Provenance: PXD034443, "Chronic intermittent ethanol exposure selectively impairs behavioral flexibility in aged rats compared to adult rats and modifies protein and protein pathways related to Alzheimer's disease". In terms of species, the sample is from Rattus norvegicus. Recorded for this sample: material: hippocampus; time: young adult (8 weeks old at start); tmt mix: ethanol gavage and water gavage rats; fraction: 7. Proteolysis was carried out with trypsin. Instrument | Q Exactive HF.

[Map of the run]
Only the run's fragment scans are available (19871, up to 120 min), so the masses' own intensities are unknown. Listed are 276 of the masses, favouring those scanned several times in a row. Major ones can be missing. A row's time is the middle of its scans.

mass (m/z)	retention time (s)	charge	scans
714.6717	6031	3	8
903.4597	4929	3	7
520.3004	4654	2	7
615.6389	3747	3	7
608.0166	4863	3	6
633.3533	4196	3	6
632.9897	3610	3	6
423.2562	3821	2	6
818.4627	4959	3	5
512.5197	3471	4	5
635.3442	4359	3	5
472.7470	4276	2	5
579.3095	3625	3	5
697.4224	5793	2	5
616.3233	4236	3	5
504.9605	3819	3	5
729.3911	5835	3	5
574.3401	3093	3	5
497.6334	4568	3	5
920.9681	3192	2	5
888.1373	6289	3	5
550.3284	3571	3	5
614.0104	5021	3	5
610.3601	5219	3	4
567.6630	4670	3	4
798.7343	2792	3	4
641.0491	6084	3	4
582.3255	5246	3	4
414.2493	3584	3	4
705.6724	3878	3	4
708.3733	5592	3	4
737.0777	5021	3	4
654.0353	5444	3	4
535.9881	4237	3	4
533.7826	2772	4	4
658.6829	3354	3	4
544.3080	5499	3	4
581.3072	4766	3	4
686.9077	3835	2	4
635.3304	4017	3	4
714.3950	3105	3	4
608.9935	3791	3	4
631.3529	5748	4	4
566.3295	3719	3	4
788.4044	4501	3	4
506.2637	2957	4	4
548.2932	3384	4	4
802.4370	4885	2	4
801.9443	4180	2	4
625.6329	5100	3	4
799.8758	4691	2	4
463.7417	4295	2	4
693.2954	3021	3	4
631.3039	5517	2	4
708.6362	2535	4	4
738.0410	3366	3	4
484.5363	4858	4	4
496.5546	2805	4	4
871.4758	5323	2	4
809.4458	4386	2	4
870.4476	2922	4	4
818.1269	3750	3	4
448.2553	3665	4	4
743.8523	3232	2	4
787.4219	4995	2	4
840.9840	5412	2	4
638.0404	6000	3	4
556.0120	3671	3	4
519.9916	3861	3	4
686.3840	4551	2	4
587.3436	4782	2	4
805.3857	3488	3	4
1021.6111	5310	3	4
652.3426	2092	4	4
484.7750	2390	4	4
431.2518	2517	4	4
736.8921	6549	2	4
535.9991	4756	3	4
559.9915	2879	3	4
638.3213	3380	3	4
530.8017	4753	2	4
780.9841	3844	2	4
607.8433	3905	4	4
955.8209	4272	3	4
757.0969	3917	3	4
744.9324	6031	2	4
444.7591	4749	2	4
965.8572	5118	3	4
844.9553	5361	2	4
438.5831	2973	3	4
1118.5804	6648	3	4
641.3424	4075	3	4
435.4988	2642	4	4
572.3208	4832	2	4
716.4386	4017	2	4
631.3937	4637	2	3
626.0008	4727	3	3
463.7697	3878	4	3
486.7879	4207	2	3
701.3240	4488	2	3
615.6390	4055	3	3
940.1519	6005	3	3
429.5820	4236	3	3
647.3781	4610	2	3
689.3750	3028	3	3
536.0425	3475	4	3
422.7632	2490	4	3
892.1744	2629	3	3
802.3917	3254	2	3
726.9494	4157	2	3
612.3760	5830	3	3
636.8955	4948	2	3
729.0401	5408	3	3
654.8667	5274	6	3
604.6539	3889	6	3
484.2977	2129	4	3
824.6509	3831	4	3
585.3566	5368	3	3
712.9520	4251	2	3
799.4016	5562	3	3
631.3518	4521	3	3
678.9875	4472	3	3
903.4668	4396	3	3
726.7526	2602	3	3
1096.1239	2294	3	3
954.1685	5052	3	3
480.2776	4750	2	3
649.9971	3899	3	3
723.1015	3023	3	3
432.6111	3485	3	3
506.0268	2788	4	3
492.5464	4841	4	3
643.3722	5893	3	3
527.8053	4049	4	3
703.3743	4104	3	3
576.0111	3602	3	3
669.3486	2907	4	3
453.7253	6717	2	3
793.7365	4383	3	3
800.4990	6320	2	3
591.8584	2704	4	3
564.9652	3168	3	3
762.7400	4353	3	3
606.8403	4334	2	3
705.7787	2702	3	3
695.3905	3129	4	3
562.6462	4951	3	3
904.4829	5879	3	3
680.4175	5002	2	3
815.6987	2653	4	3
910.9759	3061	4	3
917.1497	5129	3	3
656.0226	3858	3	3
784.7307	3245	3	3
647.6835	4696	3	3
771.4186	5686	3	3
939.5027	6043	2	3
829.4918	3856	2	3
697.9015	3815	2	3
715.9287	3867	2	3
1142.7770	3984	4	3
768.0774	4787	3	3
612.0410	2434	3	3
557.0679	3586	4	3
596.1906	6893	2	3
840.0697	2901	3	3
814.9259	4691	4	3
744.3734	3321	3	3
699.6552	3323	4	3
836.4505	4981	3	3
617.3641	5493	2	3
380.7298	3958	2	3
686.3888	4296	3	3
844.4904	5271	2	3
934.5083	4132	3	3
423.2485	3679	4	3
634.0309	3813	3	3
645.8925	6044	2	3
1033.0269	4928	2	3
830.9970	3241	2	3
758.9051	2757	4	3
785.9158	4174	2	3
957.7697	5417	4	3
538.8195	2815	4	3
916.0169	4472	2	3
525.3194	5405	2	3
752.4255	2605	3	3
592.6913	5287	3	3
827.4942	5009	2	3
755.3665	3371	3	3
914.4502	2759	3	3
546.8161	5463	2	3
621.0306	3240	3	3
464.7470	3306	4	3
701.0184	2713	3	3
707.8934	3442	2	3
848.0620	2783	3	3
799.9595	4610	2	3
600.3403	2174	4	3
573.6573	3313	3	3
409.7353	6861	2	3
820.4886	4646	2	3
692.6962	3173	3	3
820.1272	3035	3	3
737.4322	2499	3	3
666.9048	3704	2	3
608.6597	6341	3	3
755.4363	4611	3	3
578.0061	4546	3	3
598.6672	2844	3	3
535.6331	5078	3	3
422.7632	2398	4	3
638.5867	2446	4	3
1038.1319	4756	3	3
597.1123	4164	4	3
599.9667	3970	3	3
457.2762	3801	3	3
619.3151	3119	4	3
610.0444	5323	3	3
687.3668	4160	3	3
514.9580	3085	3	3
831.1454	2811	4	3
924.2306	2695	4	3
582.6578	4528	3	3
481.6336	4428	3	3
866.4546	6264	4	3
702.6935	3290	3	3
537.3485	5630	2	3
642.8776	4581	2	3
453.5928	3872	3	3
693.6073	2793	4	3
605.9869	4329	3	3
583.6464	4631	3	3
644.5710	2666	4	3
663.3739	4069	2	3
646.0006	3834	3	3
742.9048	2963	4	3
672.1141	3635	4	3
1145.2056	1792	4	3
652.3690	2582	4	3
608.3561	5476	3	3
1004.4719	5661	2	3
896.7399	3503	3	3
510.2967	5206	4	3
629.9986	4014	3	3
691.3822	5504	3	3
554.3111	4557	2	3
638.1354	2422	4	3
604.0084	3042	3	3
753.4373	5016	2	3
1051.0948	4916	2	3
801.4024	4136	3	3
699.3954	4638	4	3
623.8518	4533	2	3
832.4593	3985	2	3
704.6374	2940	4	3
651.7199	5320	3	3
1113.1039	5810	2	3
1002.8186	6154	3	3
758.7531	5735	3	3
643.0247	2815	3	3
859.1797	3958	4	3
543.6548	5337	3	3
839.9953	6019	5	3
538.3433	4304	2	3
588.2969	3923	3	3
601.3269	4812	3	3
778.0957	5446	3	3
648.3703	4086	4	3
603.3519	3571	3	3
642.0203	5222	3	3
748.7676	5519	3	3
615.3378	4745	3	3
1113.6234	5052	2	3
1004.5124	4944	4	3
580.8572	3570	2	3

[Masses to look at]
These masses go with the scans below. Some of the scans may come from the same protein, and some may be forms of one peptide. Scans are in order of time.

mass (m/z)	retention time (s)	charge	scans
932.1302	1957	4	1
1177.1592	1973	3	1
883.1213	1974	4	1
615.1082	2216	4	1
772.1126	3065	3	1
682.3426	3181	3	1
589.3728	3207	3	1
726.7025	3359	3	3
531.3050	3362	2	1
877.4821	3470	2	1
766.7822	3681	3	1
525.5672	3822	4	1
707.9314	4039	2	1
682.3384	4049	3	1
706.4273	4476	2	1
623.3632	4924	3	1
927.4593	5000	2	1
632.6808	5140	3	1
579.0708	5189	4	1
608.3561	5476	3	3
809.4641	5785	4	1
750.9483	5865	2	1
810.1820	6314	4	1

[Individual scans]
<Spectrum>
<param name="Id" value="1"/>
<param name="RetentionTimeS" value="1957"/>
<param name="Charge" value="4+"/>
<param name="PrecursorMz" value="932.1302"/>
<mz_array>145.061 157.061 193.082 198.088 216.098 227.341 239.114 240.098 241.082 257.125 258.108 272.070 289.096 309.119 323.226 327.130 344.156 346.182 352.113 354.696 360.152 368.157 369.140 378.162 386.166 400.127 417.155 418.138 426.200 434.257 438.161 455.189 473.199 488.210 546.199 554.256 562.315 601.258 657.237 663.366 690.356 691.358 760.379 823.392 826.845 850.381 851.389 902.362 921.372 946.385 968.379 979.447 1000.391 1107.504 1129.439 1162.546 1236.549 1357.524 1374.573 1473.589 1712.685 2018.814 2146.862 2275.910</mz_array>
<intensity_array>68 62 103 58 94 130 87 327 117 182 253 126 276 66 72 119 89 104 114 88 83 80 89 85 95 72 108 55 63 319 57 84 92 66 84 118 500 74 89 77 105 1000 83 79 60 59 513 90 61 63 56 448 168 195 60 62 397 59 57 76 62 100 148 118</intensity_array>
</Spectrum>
Peak labels: {"b3": 691.358, "b4": 851.389, "b2": 562.315, "b5": 979.447, "b7": 1236.549, "int. QE-H2O": 240.098, "b1": 434.257, "int. C[Carbamidomethyl]Q": 289.096, "int. QE": 258.108, "b6": 1107.504, "int. QQ": 257.125, "b14": 2146.862, "b15": 2275.910, "int. C[Carbamidomethyl]QQ": 417.155, "y2": 193.082, "b13": 2018.814, "int. QQE": 386.166, "int. SQ": 216.098, "int. SQQE": 473.199, "int. SQQ": 344.156, "y4": 378.162, "int. QEC[Carbamidomethyl]Q": 546.199, "y4-H2O": 360.152, "int. QQE-H2O": 368.157, "a4": 823.392, "a3": 663.366, "int. QEC[Carbamidomethyl]-H2O": 400.127, "int. GS": 145.061, "y5-H2O": 488.210, "int. SQ-H2O": 198.088, "int. QEC[Carbamidomethyl]": 418.138}
Putative IDs:
1. [TMTpro]-EQEC[Carbamidomethyl]QQEC[Carbamidomethyl]QQESQQESQQESQQEQQGSS with a sodium ion in place of a proton (+21.982 Da) (unlocalised) 40%
2. none of these 60%

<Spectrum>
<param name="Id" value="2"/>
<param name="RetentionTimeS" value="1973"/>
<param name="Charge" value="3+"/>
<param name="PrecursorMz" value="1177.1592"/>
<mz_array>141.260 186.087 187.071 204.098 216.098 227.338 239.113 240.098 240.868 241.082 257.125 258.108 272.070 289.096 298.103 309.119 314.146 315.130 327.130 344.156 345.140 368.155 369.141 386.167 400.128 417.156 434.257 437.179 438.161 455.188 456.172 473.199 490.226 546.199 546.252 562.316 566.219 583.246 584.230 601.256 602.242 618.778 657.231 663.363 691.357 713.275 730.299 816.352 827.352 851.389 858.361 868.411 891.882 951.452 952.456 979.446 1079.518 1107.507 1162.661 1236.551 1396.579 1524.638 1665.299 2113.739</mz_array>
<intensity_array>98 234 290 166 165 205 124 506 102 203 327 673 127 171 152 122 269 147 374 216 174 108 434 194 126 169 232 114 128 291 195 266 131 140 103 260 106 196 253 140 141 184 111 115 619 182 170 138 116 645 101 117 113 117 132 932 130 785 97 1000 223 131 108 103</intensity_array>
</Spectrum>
Peak labels: {"b7": 1236.551, "b5": 979.446, "b6": 1107.507, "b4": 851.389, "b3": 691.357, "int. QES-H2O": 327.130, "y2-NH3": 187.071, "y3-H2O": 314.146, "int. QQES": 473.199, "b2": 562.316, "y2-H2O": 186.087, "b1": 434.257, "b8": 1396.579, "int. SQQ": 344.156, "int. QQE": 386.167, "int. QES": 345.140, "int. C[Carbamidomethyl]QQ": 417.156, "y2": 204.098, "y3-NH3": 315.130, "int. QEC[Carbamidomethyl]Q": 546.199, "a5 13C": 952.456, "b9": 1524.638, "a6": 1079.518, "a5": 951.452, "a3": 663.363, "int. QQE-H2O": 368.155}
Putative IDs:
1. [TMTpro]-EQEC[Carbamidomethyl]QQEC[Carbamidomethyl]QQESQQESQQESQQEQQG 90%

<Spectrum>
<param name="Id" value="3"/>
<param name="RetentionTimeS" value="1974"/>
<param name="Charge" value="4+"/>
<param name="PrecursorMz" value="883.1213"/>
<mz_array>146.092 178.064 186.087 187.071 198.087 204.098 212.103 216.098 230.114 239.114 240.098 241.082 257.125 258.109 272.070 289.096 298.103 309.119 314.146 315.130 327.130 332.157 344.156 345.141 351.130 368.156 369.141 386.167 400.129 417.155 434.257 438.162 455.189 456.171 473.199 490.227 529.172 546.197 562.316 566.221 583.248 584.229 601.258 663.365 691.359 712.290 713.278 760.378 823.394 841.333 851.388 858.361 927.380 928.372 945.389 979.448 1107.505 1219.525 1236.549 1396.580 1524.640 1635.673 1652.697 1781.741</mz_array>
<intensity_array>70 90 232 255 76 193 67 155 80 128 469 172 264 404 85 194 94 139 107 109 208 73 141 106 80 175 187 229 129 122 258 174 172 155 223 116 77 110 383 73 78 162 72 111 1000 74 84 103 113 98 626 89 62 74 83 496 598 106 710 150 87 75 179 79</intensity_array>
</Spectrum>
The same neutral mass as scan 2, at another charge and at about the same time. Recurring here: scan 2's b3, b4, b5, b6, b7, b8, b9 and y2.
Peak labels: {"b3": 691.359, "b7": 1236.549, "b4": 851.388, "b6": 1107.505, "b5": 979.448, "int. QE-H2O": 240.098, "int. QE": 258.109, "b2": 562.316, "int. QQ": 257.125, "b1": 434.257, "y2-NH3": 187.071, "y2-H2O": 186.087, "int. QQE": 386.167, "int. QQES": 473.199, "int. QES-H2O": 327.130, "int. C[Carbamidomethyl]Q": 289.096, "y2": 204.098, "b10": 1652.697, "int. QQE-H2O": 368.156, "int. SQ": 216.098, "b8": 1396.580, "int. SQQ": 344.156, "int. C[Carbamidomethyl]QQ": 417.155, "a4": 823.394, "a3": 663.365, "int. QEC[Carbamidomethyl]Q": 546.197, "y3-NH3": 315.130, "y3-H2O": 314.146, "int. QES": 345.141, "b7-NH3": 1219.525, "b9": 1524.640, "int. QE-CO": 230.114, "b11": 1781.741, "int. SQ-H2O": 198.087, "b10-NH3": 1635.673, "y3": 332.157}
Putative IDs:
1. [TMTpro]-EQEC[Carbamidomethyl]QQEC[Carbamidomethyl]QQESQQESQQESQQEQQG 99%

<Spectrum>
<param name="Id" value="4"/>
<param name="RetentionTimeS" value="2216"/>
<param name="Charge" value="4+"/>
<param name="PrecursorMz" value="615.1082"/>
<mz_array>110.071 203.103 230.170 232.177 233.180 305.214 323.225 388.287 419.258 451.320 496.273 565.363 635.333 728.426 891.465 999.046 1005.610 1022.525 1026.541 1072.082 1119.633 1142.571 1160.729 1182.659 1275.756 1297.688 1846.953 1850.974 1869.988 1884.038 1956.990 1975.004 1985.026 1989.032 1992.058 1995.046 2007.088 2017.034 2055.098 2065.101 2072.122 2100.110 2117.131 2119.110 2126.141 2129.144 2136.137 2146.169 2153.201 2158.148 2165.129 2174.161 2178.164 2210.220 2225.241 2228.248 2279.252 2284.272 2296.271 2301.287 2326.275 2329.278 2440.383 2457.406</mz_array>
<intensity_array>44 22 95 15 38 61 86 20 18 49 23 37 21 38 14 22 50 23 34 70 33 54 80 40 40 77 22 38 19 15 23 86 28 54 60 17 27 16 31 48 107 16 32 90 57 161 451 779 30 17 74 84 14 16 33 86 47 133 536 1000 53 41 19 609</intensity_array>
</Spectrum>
Peak labels: {"precursor": 2457.406, "y4": 1160.729, "b6": 1297.688, "cleaved tag": 305.214, "y1": 451.320, "b5": 1182.659, "y5": 1275.756, "y3": 728.426, "y2": 565.363, "b9": 2007.088, "b3": 635.333, "b1": 419.258}
Putative IDs:
1. [TMTpro]-NSEK[TMTpro]DDK[TMTpro]YNK[TMTpro] 90%

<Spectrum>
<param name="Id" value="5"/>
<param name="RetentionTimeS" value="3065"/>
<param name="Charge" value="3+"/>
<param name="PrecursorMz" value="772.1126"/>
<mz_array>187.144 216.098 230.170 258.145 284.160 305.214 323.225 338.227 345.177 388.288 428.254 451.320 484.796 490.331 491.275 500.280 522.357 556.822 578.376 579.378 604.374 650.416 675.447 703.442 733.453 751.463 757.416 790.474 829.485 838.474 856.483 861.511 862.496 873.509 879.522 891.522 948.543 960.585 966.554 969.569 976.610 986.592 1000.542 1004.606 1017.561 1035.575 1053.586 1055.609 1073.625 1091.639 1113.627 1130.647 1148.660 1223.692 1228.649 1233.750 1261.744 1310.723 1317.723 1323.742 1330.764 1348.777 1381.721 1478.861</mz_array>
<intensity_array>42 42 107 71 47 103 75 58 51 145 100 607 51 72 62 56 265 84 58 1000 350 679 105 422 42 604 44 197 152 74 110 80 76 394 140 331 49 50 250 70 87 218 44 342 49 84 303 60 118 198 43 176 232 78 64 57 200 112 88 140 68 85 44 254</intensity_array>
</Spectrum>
Peak labels: {"y3": 579.378, "y4": 650.416, "y1": 451.320, "y5": 751.463, "b4": 703.442, "b6-H2O": 873.509, "b3": 604.374, "b7": 1004.606, "b6": 891.522, "y8": 1053.586, "y2": 522.357, "y7": 966.554, "b9": 1148.660, "b7-H2O": 986.592, "b10": 1261.744, "b8": 1091.639, "b5": 790.474, "b9-H2O": 1130.647, "y6": 879.522, "b8-H2O": 1073.625, "y11": 1310.723, "a4": 675.447, "cleaved tag": 305.214, "a7": 976.610, "b11": 1348.777, "y8-H2O": 1035.575, "y6-H2O": 861.511, "y10": 1223.692, "y6-NH3": 862.496, "b2": 490.331, "int. ISG": 258.145, "b11-H2O": 1330.764, "a10": 1233.750, "int. SGLS": 345.177, "y7-H2O": 948.543, "y5-H2O": 733.453, "int. SQ": 216.098}
Putative IDs:
1. K[TMTpro]GNVSTISGLSSQTAGAK[TMTpro] 99%

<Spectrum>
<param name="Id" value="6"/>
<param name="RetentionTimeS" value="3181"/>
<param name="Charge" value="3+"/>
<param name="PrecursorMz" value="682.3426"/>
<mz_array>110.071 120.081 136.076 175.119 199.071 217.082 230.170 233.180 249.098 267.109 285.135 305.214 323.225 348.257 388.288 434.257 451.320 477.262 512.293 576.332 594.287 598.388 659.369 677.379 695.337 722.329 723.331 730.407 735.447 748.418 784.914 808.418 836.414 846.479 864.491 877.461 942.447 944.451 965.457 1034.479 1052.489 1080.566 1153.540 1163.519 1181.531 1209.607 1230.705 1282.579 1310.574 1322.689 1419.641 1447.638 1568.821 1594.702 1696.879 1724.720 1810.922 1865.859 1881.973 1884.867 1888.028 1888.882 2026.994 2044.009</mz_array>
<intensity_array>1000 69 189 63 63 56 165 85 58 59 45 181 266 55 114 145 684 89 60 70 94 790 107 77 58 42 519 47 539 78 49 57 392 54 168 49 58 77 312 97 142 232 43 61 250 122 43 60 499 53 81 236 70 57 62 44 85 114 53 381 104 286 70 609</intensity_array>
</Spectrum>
Peak labels: {"imm. H": 110.071, "y2": 598.388, "y1": 451.320, "y3": 735.447, "b3": 723.331, "b8": 1310.574, "b4": 836.414, "b5": 965.457, "b7": 1181.531, "b9": 1447.638, "y6": 1080.566, "cleaved tag": 305.214, "y4": 864.491, "b1": 434.257, "b6": 1052.489, "y7": 1209.607, "b6-H2O": 1034.479, "b2": 594.287, "a9": 1419.641, "imm. F": 120.081, "int. ES-H2O": 199.071, "b7-H2O": 1163.519, "a8": 1282.579, "int. EH": 267.109, "a3": 695.337, "int. EH-H2O": 249.098, "a4": 808.418, "b10": 1594.702, "int. ES": 217.082, "y4-H2O": 846.479, "y8": 1322.689, "int. HF": 285.135, "a7": 1153.540}
Putative IDs:
1. [TMTpro]-EC[Carbamidomethyl]EIESEEHFK[TMTpro] 99%

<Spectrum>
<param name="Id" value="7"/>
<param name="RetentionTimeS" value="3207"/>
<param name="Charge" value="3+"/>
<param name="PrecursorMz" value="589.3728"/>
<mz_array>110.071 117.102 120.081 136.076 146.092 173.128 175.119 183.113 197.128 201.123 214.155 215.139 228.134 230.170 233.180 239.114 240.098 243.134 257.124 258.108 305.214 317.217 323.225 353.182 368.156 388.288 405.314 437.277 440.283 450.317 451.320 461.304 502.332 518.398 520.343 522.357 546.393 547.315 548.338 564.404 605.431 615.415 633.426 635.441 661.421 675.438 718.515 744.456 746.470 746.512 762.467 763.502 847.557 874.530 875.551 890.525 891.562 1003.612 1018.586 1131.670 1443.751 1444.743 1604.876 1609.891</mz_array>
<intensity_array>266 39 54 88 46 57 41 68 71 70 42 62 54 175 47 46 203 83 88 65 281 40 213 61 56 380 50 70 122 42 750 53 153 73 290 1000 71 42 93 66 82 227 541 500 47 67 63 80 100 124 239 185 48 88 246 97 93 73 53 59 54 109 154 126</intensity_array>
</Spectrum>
Peak labels: {"y2": 522.357, "y1": 451.320, "b3": 633.426, "y3": 635.441, "int. SK[TMTpro]": 520.343, "cleaved tag": 305.214, "b5": 875.551, "int. SK[TMTpro]LE": 762.467, "b3-H2O": 615.415, "int. EQ-H2O": 240.098, "y4": 763.502, "int. SK[TMTpro]-H2O": 502.332, "b4": 746.512, "y4-NH3": 746.470, "y5": 891.562, "y5-NH3": 874.530, "int. QQ": 257.124, "int. LE": 243.134, "a3": 605.431, "b6": 1003.612, "int. K[TMTpro]L-CO": 518.398, "int. K[TMTpro]L": 546.393, "b2": 201.123, "b2-H2O": 183.113, "int. K[TMTpro]LE": 675.438, "int. EQ": 258.108, "a4": 718.515, "int. LE-CO": 215.139, "b7": 1131.670, "a2": 173.128, "a5": 847.557, "b3++": 317.217}
Putative IDs:
1. ISK[TMTpro]LEQQLAK[TMTpro] 99%

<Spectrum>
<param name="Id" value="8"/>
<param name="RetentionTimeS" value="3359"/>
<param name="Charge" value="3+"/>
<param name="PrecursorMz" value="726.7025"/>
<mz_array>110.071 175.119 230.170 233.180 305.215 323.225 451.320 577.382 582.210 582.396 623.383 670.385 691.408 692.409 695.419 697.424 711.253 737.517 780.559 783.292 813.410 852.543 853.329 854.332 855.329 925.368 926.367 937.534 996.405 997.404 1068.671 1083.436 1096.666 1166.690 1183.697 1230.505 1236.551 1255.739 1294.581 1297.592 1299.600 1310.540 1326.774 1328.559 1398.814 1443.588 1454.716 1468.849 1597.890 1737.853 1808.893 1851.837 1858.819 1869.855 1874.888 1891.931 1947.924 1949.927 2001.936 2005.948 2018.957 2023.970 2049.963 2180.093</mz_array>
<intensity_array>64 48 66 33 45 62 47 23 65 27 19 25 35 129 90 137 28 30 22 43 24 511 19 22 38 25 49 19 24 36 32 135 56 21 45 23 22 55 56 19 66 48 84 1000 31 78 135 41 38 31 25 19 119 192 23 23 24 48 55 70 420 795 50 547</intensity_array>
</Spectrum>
Peak labels: {"b2": 852.543, "y4": 582.210, "b4": 1096.666, "y1": 175.119, "cleaved tag": 305.215, "b5": 1183.697, "a4": 1068.671, "b1": 737.517, "y5": 711.253, "y7": 853.329}
Putative IDs:
1. [TMTpro]-K[TMTpro]DPFSAAAAEC[Carbamidomethyl]SC[Carbamidomethyl]R 90%

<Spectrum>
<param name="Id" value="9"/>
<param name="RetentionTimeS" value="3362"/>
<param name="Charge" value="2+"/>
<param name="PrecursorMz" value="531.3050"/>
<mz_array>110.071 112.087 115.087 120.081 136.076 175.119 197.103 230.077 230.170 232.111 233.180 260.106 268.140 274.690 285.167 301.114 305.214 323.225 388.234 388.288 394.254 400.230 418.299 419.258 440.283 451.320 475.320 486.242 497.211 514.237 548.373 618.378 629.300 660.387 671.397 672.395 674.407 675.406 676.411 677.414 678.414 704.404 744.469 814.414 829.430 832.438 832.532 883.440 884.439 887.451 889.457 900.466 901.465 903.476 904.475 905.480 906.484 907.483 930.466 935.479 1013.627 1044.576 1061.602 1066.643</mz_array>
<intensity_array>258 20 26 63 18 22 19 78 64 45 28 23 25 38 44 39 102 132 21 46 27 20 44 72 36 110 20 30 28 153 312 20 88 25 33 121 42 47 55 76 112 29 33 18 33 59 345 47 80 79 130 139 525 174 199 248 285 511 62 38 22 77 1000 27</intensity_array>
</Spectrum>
Peak labels: nothing assigned
Putative IDs: not identified

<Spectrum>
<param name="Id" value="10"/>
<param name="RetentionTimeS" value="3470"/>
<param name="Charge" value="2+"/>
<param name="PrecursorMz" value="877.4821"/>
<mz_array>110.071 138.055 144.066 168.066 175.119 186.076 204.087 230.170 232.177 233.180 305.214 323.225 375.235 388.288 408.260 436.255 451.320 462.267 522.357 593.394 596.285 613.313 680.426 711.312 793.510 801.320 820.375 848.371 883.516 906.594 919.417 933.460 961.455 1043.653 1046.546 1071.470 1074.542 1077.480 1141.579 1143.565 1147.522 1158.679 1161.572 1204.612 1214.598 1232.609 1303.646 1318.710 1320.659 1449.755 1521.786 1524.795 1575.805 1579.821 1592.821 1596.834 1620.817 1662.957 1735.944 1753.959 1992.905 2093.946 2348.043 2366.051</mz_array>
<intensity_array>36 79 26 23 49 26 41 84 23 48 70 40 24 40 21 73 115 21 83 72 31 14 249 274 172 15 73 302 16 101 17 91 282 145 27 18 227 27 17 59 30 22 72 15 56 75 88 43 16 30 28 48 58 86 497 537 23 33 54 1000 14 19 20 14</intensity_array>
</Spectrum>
Peak labels: {"precursor": 1753.959, "b4": 848.371, "b5": 961.455, "b3": 711.312, "y4": 680.426, "b6": 1074.542, "y5": 793.510, "y7": 1043.653, "y1": 451.320, "y6": 906.594, "a5": 933.460, "b9": 1303.646, "y2": 522.357, "b8": 1232.609, "a4": 820.375, "b1": 436.255, "b7": 1161.572, "y3": 593.394, "cleaved tag": 305.214, "b7-H2O": 1143.565, "b8-H2O": 1214.598, "y9": 1318.710, "imm. H": 110.071, "b2": 596.285, "a6": 1046.546, "y8": 1158.679, "a1": 408.260, "a8": 1204.612}
Putative IDs:
1. [TMTpro]-MC[Carbamidomethyl]DHLISAAK[TMTpro] 99%

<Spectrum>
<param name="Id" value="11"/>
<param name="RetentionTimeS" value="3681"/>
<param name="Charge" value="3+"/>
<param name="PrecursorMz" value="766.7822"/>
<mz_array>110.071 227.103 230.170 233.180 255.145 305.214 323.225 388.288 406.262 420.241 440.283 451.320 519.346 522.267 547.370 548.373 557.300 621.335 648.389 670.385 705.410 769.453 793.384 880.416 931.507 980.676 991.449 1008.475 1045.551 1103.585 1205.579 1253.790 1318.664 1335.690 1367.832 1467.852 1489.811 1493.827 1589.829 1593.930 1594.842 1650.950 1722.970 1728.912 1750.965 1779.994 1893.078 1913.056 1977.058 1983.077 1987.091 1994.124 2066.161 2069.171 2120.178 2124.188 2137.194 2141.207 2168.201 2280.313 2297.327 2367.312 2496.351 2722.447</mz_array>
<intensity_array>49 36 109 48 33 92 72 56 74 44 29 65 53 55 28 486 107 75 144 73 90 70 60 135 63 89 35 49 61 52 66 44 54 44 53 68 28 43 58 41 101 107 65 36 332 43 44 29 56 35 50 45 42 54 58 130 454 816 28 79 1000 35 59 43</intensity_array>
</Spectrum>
Peak labels: {"y2": 548.373, "b10": 1750.965, "b3": 648.389, "y9": 1650.950, "cleaved tag": 305.214, "b4": 705.410, "y3": 980.676, "b1": 406.262, "b8": 1205.579, "a10": 1722.970, "y1": 451.320, "b6": 931.507, "b7": 1045.551, "b9": 1318.664, "y6": 1367.832, "b2": 519.346, "y11": 1893.078, "y5": 1253.790, "y10": 1779.994, "y8": 1593.930}
Putative IDs:
1. [TMTpro]-TLEGPENC[Carbamidomethyl]LK[TMTpro]PK[TMTpro] 99%

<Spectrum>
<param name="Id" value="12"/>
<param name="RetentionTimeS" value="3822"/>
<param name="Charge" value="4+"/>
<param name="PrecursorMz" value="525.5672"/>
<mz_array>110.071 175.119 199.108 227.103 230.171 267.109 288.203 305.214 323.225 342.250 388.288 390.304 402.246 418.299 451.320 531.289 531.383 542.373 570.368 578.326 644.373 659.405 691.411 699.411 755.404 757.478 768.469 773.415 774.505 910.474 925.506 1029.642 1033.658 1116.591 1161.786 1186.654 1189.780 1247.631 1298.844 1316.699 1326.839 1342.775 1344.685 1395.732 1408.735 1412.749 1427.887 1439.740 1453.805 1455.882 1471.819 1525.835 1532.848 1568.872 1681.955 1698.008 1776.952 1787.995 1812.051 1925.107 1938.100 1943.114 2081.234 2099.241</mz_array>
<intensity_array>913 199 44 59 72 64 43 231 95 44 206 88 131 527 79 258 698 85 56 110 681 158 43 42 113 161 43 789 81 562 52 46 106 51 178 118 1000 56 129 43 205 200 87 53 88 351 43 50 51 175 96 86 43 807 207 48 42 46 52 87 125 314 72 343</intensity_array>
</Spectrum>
Peak labels: {"b5": 1189.780, "imm. H": 110.071, "y10": 1568.872, "y6": 773.415, "b2": 531.383, "y5": 644.373, "y7": 910.474, "b1": 418.299, "precursor": 2099.241, "y4": 531.289, "cleaved tag": 305.214, "y11": 1681.955, "b6": 1326.839, "y8": 1342.775, "y1": 175.119, "a5": 1161.786, "b7": 1455.882, "b4": 757.478, "int. PEK[TMTpro]": 659.405, "y3": 402.246, "a6": 1298.844, "y6-H2O": 755.404, "y9": 1471.819, "a1": 390.304, "int. K[TMTpro]H-CO": 542.373, "int. HE": 267.109, "int. PE": 227.103, "int. K[TMTpro]H": 570.368, "b10": 1812.051, "int. PEK[TMTpro]HE": 925.506, "y9-H2O": 1453.805, "b9": 1698.008, "int. PE-CO": 199.108, "y2": 288.203, "a7": 1427.887, "int. EK[TMTpro]H": 699.411}
Putative IDs:
1. [TMTpro]-LLPEK[TMTpro]HEIENLR 99%

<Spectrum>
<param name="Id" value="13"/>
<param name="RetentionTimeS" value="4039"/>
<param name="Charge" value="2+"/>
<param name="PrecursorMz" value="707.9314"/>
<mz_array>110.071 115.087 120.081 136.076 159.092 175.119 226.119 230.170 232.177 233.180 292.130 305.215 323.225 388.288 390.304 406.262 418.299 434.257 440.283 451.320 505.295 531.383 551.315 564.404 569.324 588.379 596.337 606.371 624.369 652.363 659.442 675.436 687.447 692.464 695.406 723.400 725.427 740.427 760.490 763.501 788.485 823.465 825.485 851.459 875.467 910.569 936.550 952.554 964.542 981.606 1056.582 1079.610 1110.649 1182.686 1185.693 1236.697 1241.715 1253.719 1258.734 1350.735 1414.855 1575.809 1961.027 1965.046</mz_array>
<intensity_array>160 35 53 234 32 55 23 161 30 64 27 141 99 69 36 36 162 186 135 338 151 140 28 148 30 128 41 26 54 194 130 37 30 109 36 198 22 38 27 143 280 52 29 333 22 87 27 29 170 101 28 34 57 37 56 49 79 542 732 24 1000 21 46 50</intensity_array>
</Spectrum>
Peak labels: {"precursor": 1414.855, "y1": 451.320, "b5": 851.459, "b4": 723.400, "b3": 652.363, "b1": 434.257, "b6": 964.542, "b2": 505.295, "y2": 564.404, "y4": 763.501, "cleaved tag": 305.215, "y3": 692.464, "y6": 981.606, "y5": 910.569, "a3": 624.369, "imm. F": 120.081, "a5": 823.465, "y3-NH3": 675.436, "a1": 406.262, "a4": 695.406, "a6": 936.550}
Putative IDs:
1. [TMTpro]-EAFAQIK[TMTpro] 99%

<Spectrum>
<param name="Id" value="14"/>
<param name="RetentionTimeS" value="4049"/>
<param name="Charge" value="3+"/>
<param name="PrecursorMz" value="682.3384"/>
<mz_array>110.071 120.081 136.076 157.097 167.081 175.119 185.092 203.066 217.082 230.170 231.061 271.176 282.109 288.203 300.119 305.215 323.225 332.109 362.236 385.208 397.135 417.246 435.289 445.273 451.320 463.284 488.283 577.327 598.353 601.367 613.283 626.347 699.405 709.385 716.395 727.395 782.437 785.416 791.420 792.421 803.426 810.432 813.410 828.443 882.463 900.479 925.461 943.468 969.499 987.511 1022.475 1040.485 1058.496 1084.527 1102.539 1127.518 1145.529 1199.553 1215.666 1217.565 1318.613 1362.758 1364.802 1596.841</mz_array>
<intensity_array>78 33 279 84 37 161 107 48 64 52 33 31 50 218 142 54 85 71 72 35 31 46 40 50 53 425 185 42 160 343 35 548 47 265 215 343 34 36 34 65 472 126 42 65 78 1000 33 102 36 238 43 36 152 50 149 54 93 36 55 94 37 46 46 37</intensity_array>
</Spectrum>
Peak labels: {"y8": 900.479, "b3": 626.347, "y7": 803.426, "b2": 463.284, "y5": 601.367, "b4": 727.395, "imm. Y": 136.076, "b4-H2O": 709.385, "y9": 987.511, "y2": 288.203, "y6": 716.395, "y4": 488.283, "y1": 175.119, "a3": 598.353, "b7": 1058.496, "y10": 1102.539, "int. DSP": 300.119, "b5-H2O": 810.432, "int. SP": 185.092, "b6": 943.468, "y11": 1217.565, "b8": 1145.529, "int. SP-CO": 157.097, "y8-H2O": 882.463, "b1": 362.236, "int. TDD": 332.109, "b5": 828.443, "int. TD": 217.082, "cleaved tag": 305.215, "b8-H2O": 1127.518, "b2-H2O": 445.273, "y10-H2O": 1084.527, "int. DSP-H2O": 282.109, "int. DS": 203.066, "a4": 699.405, "y3": 417.246, "a2": 435.289, "int. SP-H2O": 167.081, "y12": 1318.613, "y7-H2O": 785.416, "y11-H2O": 1199.553, "b7-H2O": 1040.485, "y9-H2O": 969.499, "int. PSDIAE": 613.283, "b6-H2O": 925.461, "int. DD": 231.061, "y2-NH3": 271.176}
Putative IDs:
1. [TMTpro]-GTYTTDDSPSDIAEIR 99%

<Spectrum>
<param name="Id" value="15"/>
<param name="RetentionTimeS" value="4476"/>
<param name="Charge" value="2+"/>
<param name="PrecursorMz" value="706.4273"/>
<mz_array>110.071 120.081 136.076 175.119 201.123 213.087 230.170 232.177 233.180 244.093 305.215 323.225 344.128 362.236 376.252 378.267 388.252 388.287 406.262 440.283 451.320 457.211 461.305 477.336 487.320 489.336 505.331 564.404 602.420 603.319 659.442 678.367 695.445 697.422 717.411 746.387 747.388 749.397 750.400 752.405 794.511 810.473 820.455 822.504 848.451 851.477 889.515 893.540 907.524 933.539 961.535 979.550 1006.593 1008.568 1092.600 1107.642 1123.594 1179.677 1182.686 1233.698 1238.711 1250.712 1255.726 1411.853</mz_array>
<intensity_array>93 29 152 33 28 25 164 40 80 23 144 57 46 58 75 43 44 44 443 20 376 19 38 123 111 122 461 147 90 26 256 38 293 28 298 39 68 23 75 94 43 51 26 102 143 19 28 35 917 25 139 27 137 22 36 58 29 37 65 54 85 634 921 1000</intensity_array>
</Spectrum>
Peak labels: {"precursor": 1411.853, "y5": 907.524, "b2": 505.331, "b1": 406.262, "y1": 451.320, "b4": 717.411, "y3": 695.445, "y2": 564.404, "cleaved tag": 305.215, "b5": 848.451, "b6": 961.535, "y6": 1006.593, "a2": 477.336, "b2-H2O": 487.320, "y4": 810.473, "int. PDM": 344.128, "a1": 378.267, "y5-H2O": 889.515, "precursor-H2O++": 697.422, "a5": 820.455, "a6": 933.539, "int. PD": 213.087, "int. PDML": 457.211}
Putative IDs:
1. [TMTpro]-TVPDMLK[TMTpro] 99%

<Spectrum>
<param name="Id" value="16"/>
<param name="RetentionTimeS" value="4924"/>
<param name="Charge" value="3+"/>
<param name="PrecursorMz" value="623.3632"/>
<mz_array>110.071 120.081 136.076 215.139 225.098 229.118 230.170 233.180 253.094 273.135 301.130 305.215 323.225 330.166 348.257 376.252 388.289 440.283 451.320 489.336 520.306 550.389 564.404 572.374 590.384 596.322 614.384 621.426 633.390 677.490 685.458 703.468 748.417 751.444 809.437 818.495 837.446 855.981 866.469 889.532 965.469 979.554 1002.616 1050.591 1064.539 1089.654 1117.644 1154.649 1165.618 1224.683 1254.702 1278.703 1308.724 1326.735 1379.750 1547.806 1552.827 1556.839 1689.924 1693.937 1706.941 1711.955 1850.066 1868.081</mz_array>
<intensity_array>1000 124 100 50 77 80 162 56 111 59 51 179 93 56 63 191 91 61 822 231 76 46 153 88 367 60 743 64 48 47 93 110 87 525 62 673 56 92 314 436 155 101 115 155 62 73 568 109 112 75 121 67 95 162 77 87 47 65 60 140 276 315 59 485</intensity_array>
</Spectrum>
Peak labels: {"imm. H": 110.071, "y1": 451.320, "y2": 614.384, "b5": 818.495, "b8": 1117.644, "y3": 751.444, "precursor": 1868.081, "b6": 889.532, "b3": 590.384, "y4": 866.469, "b2": 489.336, "b1": 376.252, "cleaved tag": 305.215, "y6": 1050.591, "b9": 1254.702, "b7": 1002.616, "y7": 1165.618, "int. DH": 253.094, "b4": 703.468, "y5": 979.554, "imm. Y": 136.076, "b4-H2O": 685.458, "b3-H2O": 572.374, "int. LD": 229.118, "int. DH-CO": 225.098, "y9": 1379.750, "a8": 1089.654, "y8": 1278.703, "a1": 348.257, "int. HY-CO": 273.135, "int. TLD": 330.166, "int. HY": 301.130, "int. LT": 215.139}
Putative IDs:
1. [TMTpro]-ALTLDALDHYK[TMTpro] 99%

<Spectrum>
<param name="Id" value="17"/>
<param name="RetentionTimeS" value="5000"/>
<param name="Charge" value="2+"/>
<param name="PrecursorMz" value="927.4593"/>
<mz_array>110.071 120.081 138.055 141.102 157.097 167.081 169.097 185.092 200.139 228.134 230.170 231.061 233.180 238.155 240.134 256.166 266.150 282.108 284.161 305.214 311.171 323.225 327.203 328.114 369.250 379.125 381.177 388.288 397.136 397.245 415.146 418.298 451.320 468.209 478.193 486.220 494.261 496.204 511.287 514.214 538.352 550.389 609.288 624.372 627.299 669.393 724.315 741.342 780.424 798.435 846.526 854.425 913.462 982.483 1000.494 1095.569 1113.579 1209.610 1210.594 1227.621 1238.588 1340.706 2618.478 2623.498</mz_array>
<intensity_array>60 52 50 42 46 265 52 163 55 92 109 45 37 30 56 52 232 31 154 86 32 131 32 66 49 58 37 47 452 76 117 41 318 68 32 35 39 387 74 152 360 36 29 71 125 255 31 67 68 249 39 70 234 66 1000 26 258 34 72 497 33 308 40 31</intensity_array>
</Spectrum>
Peak labels: {"y6": 1000.494, "y8": 1227.621, "b4-H2O": 397.136, "b5-H2O": 496.204, "y2": 538.352, "y1": 451.320, "y9": 1340.706, "int. PS-H2O": 167.081, "y7": 1113.579, "y3": 669.393, "y4": 798.435, "y5": 913.462, "int. PSV-H2O": 266.150, "int. PS": 185.092, "int. PSV": 284.161, "b5": 514.214, "b6": 627.299, "b4": 415.146, "int. IN": 228.134, "cleaved tag": 305.214, "int. PSVI": 397.245, "int. PSVIN": 511.287, "y8-NH3": 1210.594, "int. PSVINI": 624.372, "b8": 854.425, "y4-H2O": 780.424, "b7": 741.342, "y6-H2O": 982.483, "b3": 328.114, "int. IN-CO": 200.139, "int. PS-CO": 157.097, "b2": 231.061, "a5": 486.220, "y8-H2O": 1209.610, "int. VIN": 327.203, "b7-NH3": 724.315, "b6-H2O": 609.288, "y7-H2O": 1095.569}
Putative IDs:
1. DDPSVINISDEMSK[TMTpro] 99%

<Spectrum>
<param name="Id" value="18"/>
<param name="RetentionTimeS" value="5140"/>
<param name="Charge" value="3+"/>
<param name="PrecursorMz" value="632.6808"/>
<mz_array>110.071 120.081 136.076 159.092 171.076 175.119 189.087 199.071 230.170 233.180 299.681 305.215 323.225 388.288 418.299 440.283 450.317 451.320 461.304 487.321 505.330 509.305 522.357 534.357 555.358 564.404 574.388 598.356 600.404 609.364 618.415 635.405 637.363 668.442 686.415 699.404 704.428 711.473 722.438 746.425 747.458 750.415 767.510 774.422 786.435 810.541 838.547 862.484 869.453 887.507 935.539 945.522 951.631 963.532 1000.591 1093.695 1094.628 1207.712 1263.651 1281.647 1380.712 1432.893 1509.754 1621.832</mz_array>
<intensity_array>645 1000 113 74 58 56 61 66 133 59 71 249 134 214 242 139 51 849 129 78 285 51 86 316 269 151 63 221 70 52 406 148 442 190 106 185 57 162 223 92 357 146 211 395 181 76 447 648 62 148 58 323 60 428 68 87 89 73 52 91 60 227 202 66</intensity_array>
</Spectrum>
Peak labels: {"imm. F": 120.081, "y1": 451.320, "b5": 862.484, "b6": 963.532, "b3": 618.415, "b4": 747.458, "b6-H2O": 945.522, "y2-CH4SO": 534.357, "b2": 505.330, "cleaved tag": 305.215, "b1": 418.299, "y4-CH4SO": 722.438, "y2": 598.356, "y3": 699.404, "y4": 786.435, "y3-CH4SO": 635.405, "b2-H2O": 487.321, "y2++": 299.681, "b3-H2O": 600.404, "int. ST": 189.087, "int. ST-H2O": 171.076, "a6": 935.539}
Putative IDs:
1. [TMTpro]-LSLEDTFSTM[Oxidation]K[TMTpro] 99%
Apparently also in the isolation window: [TMTpro]-FGQHLIK[TMTpro]PSVVFLK[TMTpro] [z=4] - b2 509.305, y2 564.404, b3 637.363, y3 711.473, b4 774.422, y4 810.541, b5 887.507, b6 1000.591, y7 1093.695, b7 1432.893

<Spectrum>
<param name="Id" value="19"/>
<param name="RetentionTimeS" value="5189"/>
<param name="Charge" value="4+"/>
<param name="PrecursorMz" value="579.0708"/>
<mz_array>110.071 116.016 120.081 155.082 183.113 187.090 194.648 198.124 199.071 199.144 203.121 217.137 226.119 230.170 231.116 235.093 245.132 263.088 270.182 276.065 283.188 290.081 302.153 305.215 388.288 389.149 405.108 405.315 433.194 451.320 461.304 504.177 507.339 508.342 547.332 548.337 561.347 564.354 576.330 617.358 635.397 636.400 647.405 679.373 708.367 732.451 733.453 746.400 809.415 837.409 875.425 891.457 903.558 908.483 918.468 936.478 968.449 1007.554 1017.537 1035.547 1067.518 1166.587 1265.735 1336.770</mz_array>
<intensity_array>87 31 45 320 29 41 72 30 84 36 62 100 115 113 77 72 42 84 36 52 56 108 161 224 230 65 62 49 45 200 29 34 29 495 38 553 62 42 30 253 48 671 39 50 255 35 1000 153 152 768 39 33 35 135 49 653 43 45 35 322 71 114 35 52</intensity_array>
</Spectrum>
Peak labels: {"y5": 733.453, "b4": 837.409, "y4": 636.400, "b5": 936.478, "b2": 548.337, "y2": 508.342, "b6": 1035.547, "int. PG": 155.082, "b3": 708.367, "cleaved tag": 305.215, "y1": 451.320, "int. MIG": 302.153, "a4": 809.415, "a5": 908.483, "int. PGA": 226.119, "b7": 1166.587, "int. C[Carbamidomethyl]E": 290.081, "int. MI-CO": 217.137, "int. MM": 263.088, "int. VM": 231.116, "int. MM-CO": 235.093, "int. C[Carbamidomethyl]EV": 389.149, "int. VM-CO": 203.121, "int. DC[Carbamidomethyl]E": 405.108, "int. DC[Carbamidomethyl]": 276.065, "a1": 405.315, "b5-H2O": 918.468, "int. MMIG": 433.194, "a6": 1007.554, "int. MI": 245.132, "int. VV": 199.144, "b6-H2O": 1017.537, "y7": 903.558, "int. DC[Carbamidomethyl]EV": 504.177}
Putative IDs:
1. K[TMTpro]DC[Carbamidomethyl]EVVMMIGLPGAGK[TMTpro] 99%

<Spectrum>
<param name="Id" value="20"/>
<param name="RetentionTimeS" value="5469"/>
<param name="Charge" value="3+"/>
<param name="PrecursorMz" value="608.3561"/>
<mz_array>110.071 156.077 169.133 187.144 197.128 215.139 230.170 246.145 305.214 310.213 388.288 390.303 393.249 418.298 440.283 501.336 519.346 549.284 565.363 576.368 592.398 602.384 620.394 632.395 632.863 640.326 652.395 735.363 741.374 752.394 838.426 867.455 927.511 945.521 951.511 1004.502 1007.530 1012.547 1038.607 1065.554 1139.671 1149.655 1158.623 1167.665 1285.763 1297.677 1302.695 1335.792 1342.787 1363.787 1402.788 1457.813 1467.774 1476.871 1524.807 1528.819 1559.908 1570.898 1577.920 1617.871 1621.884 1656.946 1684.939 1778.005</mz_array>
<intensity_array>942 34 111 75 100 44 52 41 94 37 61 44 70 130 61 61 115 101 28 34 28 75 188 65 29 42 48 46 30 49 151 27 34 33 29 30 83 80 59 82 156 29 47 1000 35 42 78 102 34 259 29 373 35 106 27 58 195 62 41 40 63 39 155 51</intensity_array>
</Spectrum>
Peak labels: {"b4": 1167.665, "b6": 1363.787, "b8-H2O": 1559.908, "a4": 1139.671, "b7": 1476.871, "a6": 1335.792, "b2": 549.284, "cleaved tag": 305.214, "b3": 735.363, "y2": 246.145, "b8": 1577.920, "int. PVL": 310.213, "b4-H2O": 1149.655, "b5++": 632.863}
Putative IDs:
1. [TMTpro]-EDWK[TMTpro]PVLTIN 99%

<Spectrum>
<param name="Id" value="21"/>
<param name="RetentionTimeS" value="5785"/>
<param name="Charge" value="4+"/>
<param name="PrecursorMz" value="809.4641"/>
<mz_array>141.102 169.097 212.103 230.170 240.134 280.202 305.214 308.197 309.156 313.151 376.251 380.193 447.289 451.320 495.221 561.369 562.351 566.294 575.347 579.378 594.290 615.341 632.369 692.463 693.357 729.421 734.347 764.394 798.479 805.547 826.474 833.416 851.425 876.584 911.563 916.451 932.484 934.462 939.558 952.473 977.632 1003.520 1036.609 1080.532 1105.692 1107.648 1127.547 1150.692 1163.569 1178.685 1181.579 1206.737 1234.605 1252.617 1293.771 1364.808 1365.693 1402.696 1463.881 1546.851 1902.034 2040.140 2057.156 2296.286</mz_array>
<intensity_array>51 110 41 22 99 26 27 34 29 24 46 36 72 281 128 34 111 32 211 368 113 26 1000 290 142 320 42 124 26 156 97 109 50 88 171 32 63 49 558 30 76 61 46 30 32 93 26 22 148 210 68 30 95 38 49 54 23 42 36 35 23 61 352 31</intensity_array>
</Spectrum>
Peak labels: {"b4": 632.369, "b7": 939.558, "y2": 579.378, "y17": 2057.156, "b5": 729.421, "y3": 692.463, "y1": 451.320, "b3": 575.347, "b10": 1178.685, "a7": 911.563, "y4": 805.547, "int. PPNAD": 495.221, "int. PPNADV": 594.290, "y2-NH3": 562.351, "int. PA": 169.097, "int. PAA": 240.134, "b6": 826.474, "b9": 1107.648, "y5": 876.584, "y6": 977.632, "b2": 447.289, "y17-NH3": 2040.140, "y10": 1364.808, "int. PA-CO": 141.102, "y9": 1293.771, "b8": 1036.609, "b1": 376.251, "int. PN": 212.103, "int. QGPP": 380.193, "y11": 1463.881, "y2-H2O": 561.369, "int. PPL": 308.197, "y7": 1105.692, "y20": 2296.286, "y8": 1206.737, "int. PPN": 309.156, "cleaved tag": 305.214, "b4-NH3": 615.341, "a6": 798.479, "a10": 1150.692}
Putative IDs:
1. [TMTpro]-AAQGPPLPAAPPNADVVASTQTALLQK[TMTpro] 99%

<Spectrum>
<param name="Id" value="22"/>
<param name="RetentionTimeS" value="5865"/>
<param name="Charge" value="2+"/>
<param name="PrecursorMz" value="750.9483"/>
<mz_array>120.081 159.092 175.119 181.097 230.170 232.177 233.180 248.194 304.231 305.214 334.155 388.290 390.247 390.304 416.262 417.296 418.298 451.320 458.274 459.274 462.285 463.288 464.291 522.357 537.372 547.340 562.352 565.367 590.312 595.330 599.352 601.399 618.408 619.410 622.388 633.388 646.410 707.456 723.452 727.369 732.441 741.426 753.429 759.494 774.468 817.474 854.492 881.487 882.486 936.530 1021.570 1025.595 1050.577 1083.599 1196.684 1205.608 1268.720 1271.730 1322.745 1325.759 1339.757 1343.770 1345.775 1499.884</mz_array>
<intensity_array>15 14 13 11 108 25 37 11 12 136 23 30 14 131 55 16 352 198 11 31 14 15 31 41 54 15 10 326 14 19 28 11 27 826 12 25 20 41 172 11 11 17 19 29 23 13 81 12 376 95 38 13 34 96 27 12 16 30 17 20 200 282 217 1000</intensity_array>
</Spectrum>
Peak labels: {"y3": 619.410, "b4": 882.486, "b1": 418.298, "b2": 565.367, "y1": 451.320, "a3": 723.452, "cleaved tag": 305.214, "a1": 390.304, "y6": 1083.599, "y5": 936.530, "a4": 854.492, "a2": 537.372, "y2": 522.357, "b6": 1050.577, "int. FW": 334.155, "imm. F": 120.081, "imm. W": 159.092, "y3-H2O": 601.399, "y4-H2O": 732.441}
Putative IDs:
1. [TMTpro]-LFWMPAK[TMTpro] 95%

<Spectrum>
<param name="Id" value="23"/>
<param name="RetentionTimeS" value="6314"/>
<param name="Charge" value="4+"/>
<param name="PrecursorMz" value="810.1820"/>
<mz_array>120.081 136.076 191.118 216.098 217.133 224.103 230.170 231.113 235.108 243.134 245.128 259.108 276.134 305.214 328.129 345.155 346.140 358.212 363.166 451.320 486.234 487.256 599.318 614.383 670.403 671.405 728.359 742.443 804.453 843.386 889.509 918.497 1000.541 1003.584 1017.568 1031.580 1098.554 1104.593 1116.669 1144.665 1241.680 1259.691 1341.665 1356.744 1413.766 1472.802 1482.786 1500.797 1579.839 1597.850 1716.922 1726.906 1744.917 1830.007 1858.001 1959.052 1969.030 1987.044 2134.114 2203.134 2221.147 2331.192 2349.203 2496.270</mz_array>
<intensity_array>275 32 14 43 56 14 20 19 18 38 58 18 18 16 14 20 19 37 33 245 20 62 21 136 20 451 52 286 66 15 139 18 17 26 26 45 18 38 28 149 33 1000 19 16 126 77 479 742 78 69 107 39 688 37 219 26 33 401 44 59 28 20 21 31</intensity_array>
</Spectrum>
Peak labels: {"b8": 1259.691, "b11": 1500.797, "b13": 1744.917, "b11-H2O": 1482.786, "y3": 671.405, "b15": 1987.044, "y4": 742.443, "imm. F": 120.081, "y1": 451.320, "b14": 1858.001, "b7": 1144.665, "y5": 889.509, "y2": 614.383, "b10": 1413.766, "a13": 1716.922, "b12-H2O": 1579.839, "a11": 1472.802, "b12": 1597.850, "b4": 804.453, "int. PFLE": 487.256, "b17-H2O": 2203.134, "int. PF": 245.128, "int. PF-CO": 217.133, "b6": 1031.580, "b16": 2134.114, "int. SQ": 216.098, "b13-H2O": 1726.906, "y7": 1104.593, "int. LE": 243.134, "int. PFL": 358.212, "a14": 1830.007, "b15-H2O": 1969.030, "int. FSQ": 363.166, "b8-H2O": 1241.680, "imm. Y": 136.076, "b19": 2496.270, "b17": 2221.147, "a7": 1116.669, "a15": 1959.052, "a6": 1003.584, "y6": 1017.568, "b18": 2349.203, "int. PGSPFL": 599.318, "b18-H2O": 2331.192, "int. PGSPF": 486.234, "int. FSQ-H2O": 345.155, "int. FS": 235.108, "int. QF": 276.134, "b5": 918.497, "y6-NH3": 1000.541, "b9": 1356.744, "cleaved tag": 305.214}
Putative IDs:
1. [TMTpro]-DRIDNLIDPGSPFLEFSQFAGYK[TMTpro] 99%

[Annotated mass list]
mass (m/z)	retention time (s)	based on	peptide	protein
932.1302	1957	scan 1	[TMTpro]-EQEC[Carbamidomethyl]QQEC[Carbamidomethyl]QQESQQESQQESQQEQQGSS with a sodium ion in place of a proton (+21.982 Da) (unlocalised) (only a guess)	S100a16, if the peptide is right
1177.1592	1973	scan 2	[TMTpro]-EQEC[Carbamidomethyl]QQEC[Carbamidomethyl]QQESQQESQQESQQEQQG	S100a16
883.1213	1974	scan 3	[TMTpro]-EQEC[Carbamidomethyl]QQEC[Carbamidomethyl]QQESQQESQQESQQEQQG	S100a16
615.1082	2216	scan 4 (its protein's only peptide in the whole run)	[TMTpro]-NSEK[TMTpro]DDK[TMTpro]YNK[TMTpro]	Ppig (rests on one peptide)
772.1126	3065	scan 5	K[TMTpro]GNVSTISGLSSQTAGAK[TMTpro]	Nbea
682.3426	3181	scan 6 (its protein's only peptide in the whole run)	[TMTpro]-EC[Carbamidomethyl]EIESEEHFK[TMTpro]	Ccdc39 (rests on one peptide)
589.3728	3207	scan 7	ISK[TMTpro]LEQQLAK[TMTpro]	Coro1c
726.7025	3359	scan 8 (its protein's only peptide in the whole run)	[TMTpro]-K[TMTpro]DPFSAAAAEC[Carbamidomethyl]SC[Carbamidomethyl]R	Ggt7 (rests on one peptide)
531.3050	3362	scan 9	unassigned	-
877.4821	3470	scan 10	[TMTpro]-MC[Carbamidomethyl]DHLISAAK[TMTpro]	Nbea
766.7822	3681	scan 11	[TMTpro]-TLEGPENC[Carbamidomethyl]LK[TMTpro]PK[TMTpro]	a variant or close relative of Nbea
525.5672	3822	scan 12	[TMTpro]-LLPEK[TMTpro]HEIENLR	Inf2
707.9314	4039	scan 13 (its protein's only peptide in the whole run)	[TMTpro]-EAFAQIK[TMTpro]	Sorcs3 (rests on one peptide)
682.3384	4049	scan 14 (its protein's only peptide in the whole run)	[TMTpro]-GTYTTDDSPSDIAEIR	Mycbp2 (rests on one peptide)
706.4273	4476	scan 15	[TMTpro]-TVPDMLK[TMTpro]	Tdrkh
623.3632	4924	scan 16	[TMTpro]-ALTLDALDHYK[TMTpro]	Inf2
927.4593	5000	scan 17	DDPSVINISDEMSK[TMTpro]	Slc4a10
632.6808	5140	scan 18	[TMTpro]-LSLEDTFSTM[Oxidation]K[TMTpro]	Inf2
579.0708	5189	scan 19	K[TMTpro]DC[Carbamidomethyl]EVVMMIGLPGAGK[TMTpro]	Hnrnpu
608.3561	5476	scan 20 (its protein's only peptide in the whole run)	[TMTpro]-EDWK[TMTpro]PVLTIN	Ube2m (rests on one peptide)
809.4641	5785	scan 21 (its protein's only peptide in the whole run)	[TMTpro]-AAQGPPLPAAPPNADVVASTQTALLQK[TMTpro]	Znrd2 (rests on one peptide)
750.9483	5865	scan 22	[TMTpro]-LFWMPAK[TMTpro]	Slc4a10
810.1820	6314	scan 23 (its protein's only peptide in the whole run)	[TMTpro]-DRIDNLIDPGSPFLEFSQFAGYK[TMTpro]	Mccc2 (rests on one peptide)

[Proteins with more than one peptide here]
- Scans 5, 10 and 11: 3 peptides of Neurobeachin (Nbea, A0A8I6AP41) or of its close relatives.
- Scans 12, 16 and 18: 3 peptides of Inverted formin 2 (Inf2, A0ABK0LVR6). These scans cover residues 184-194, 725-736 and 951-961 of its 1286 residues.
- Scans 17 and 22: 2 peptides of Sodium-driven chloride bicarbonate exchanger (Slc4a10, Q80ZA5). These scans cover residues 960-966 and 1076-1089 of its 1117 residues.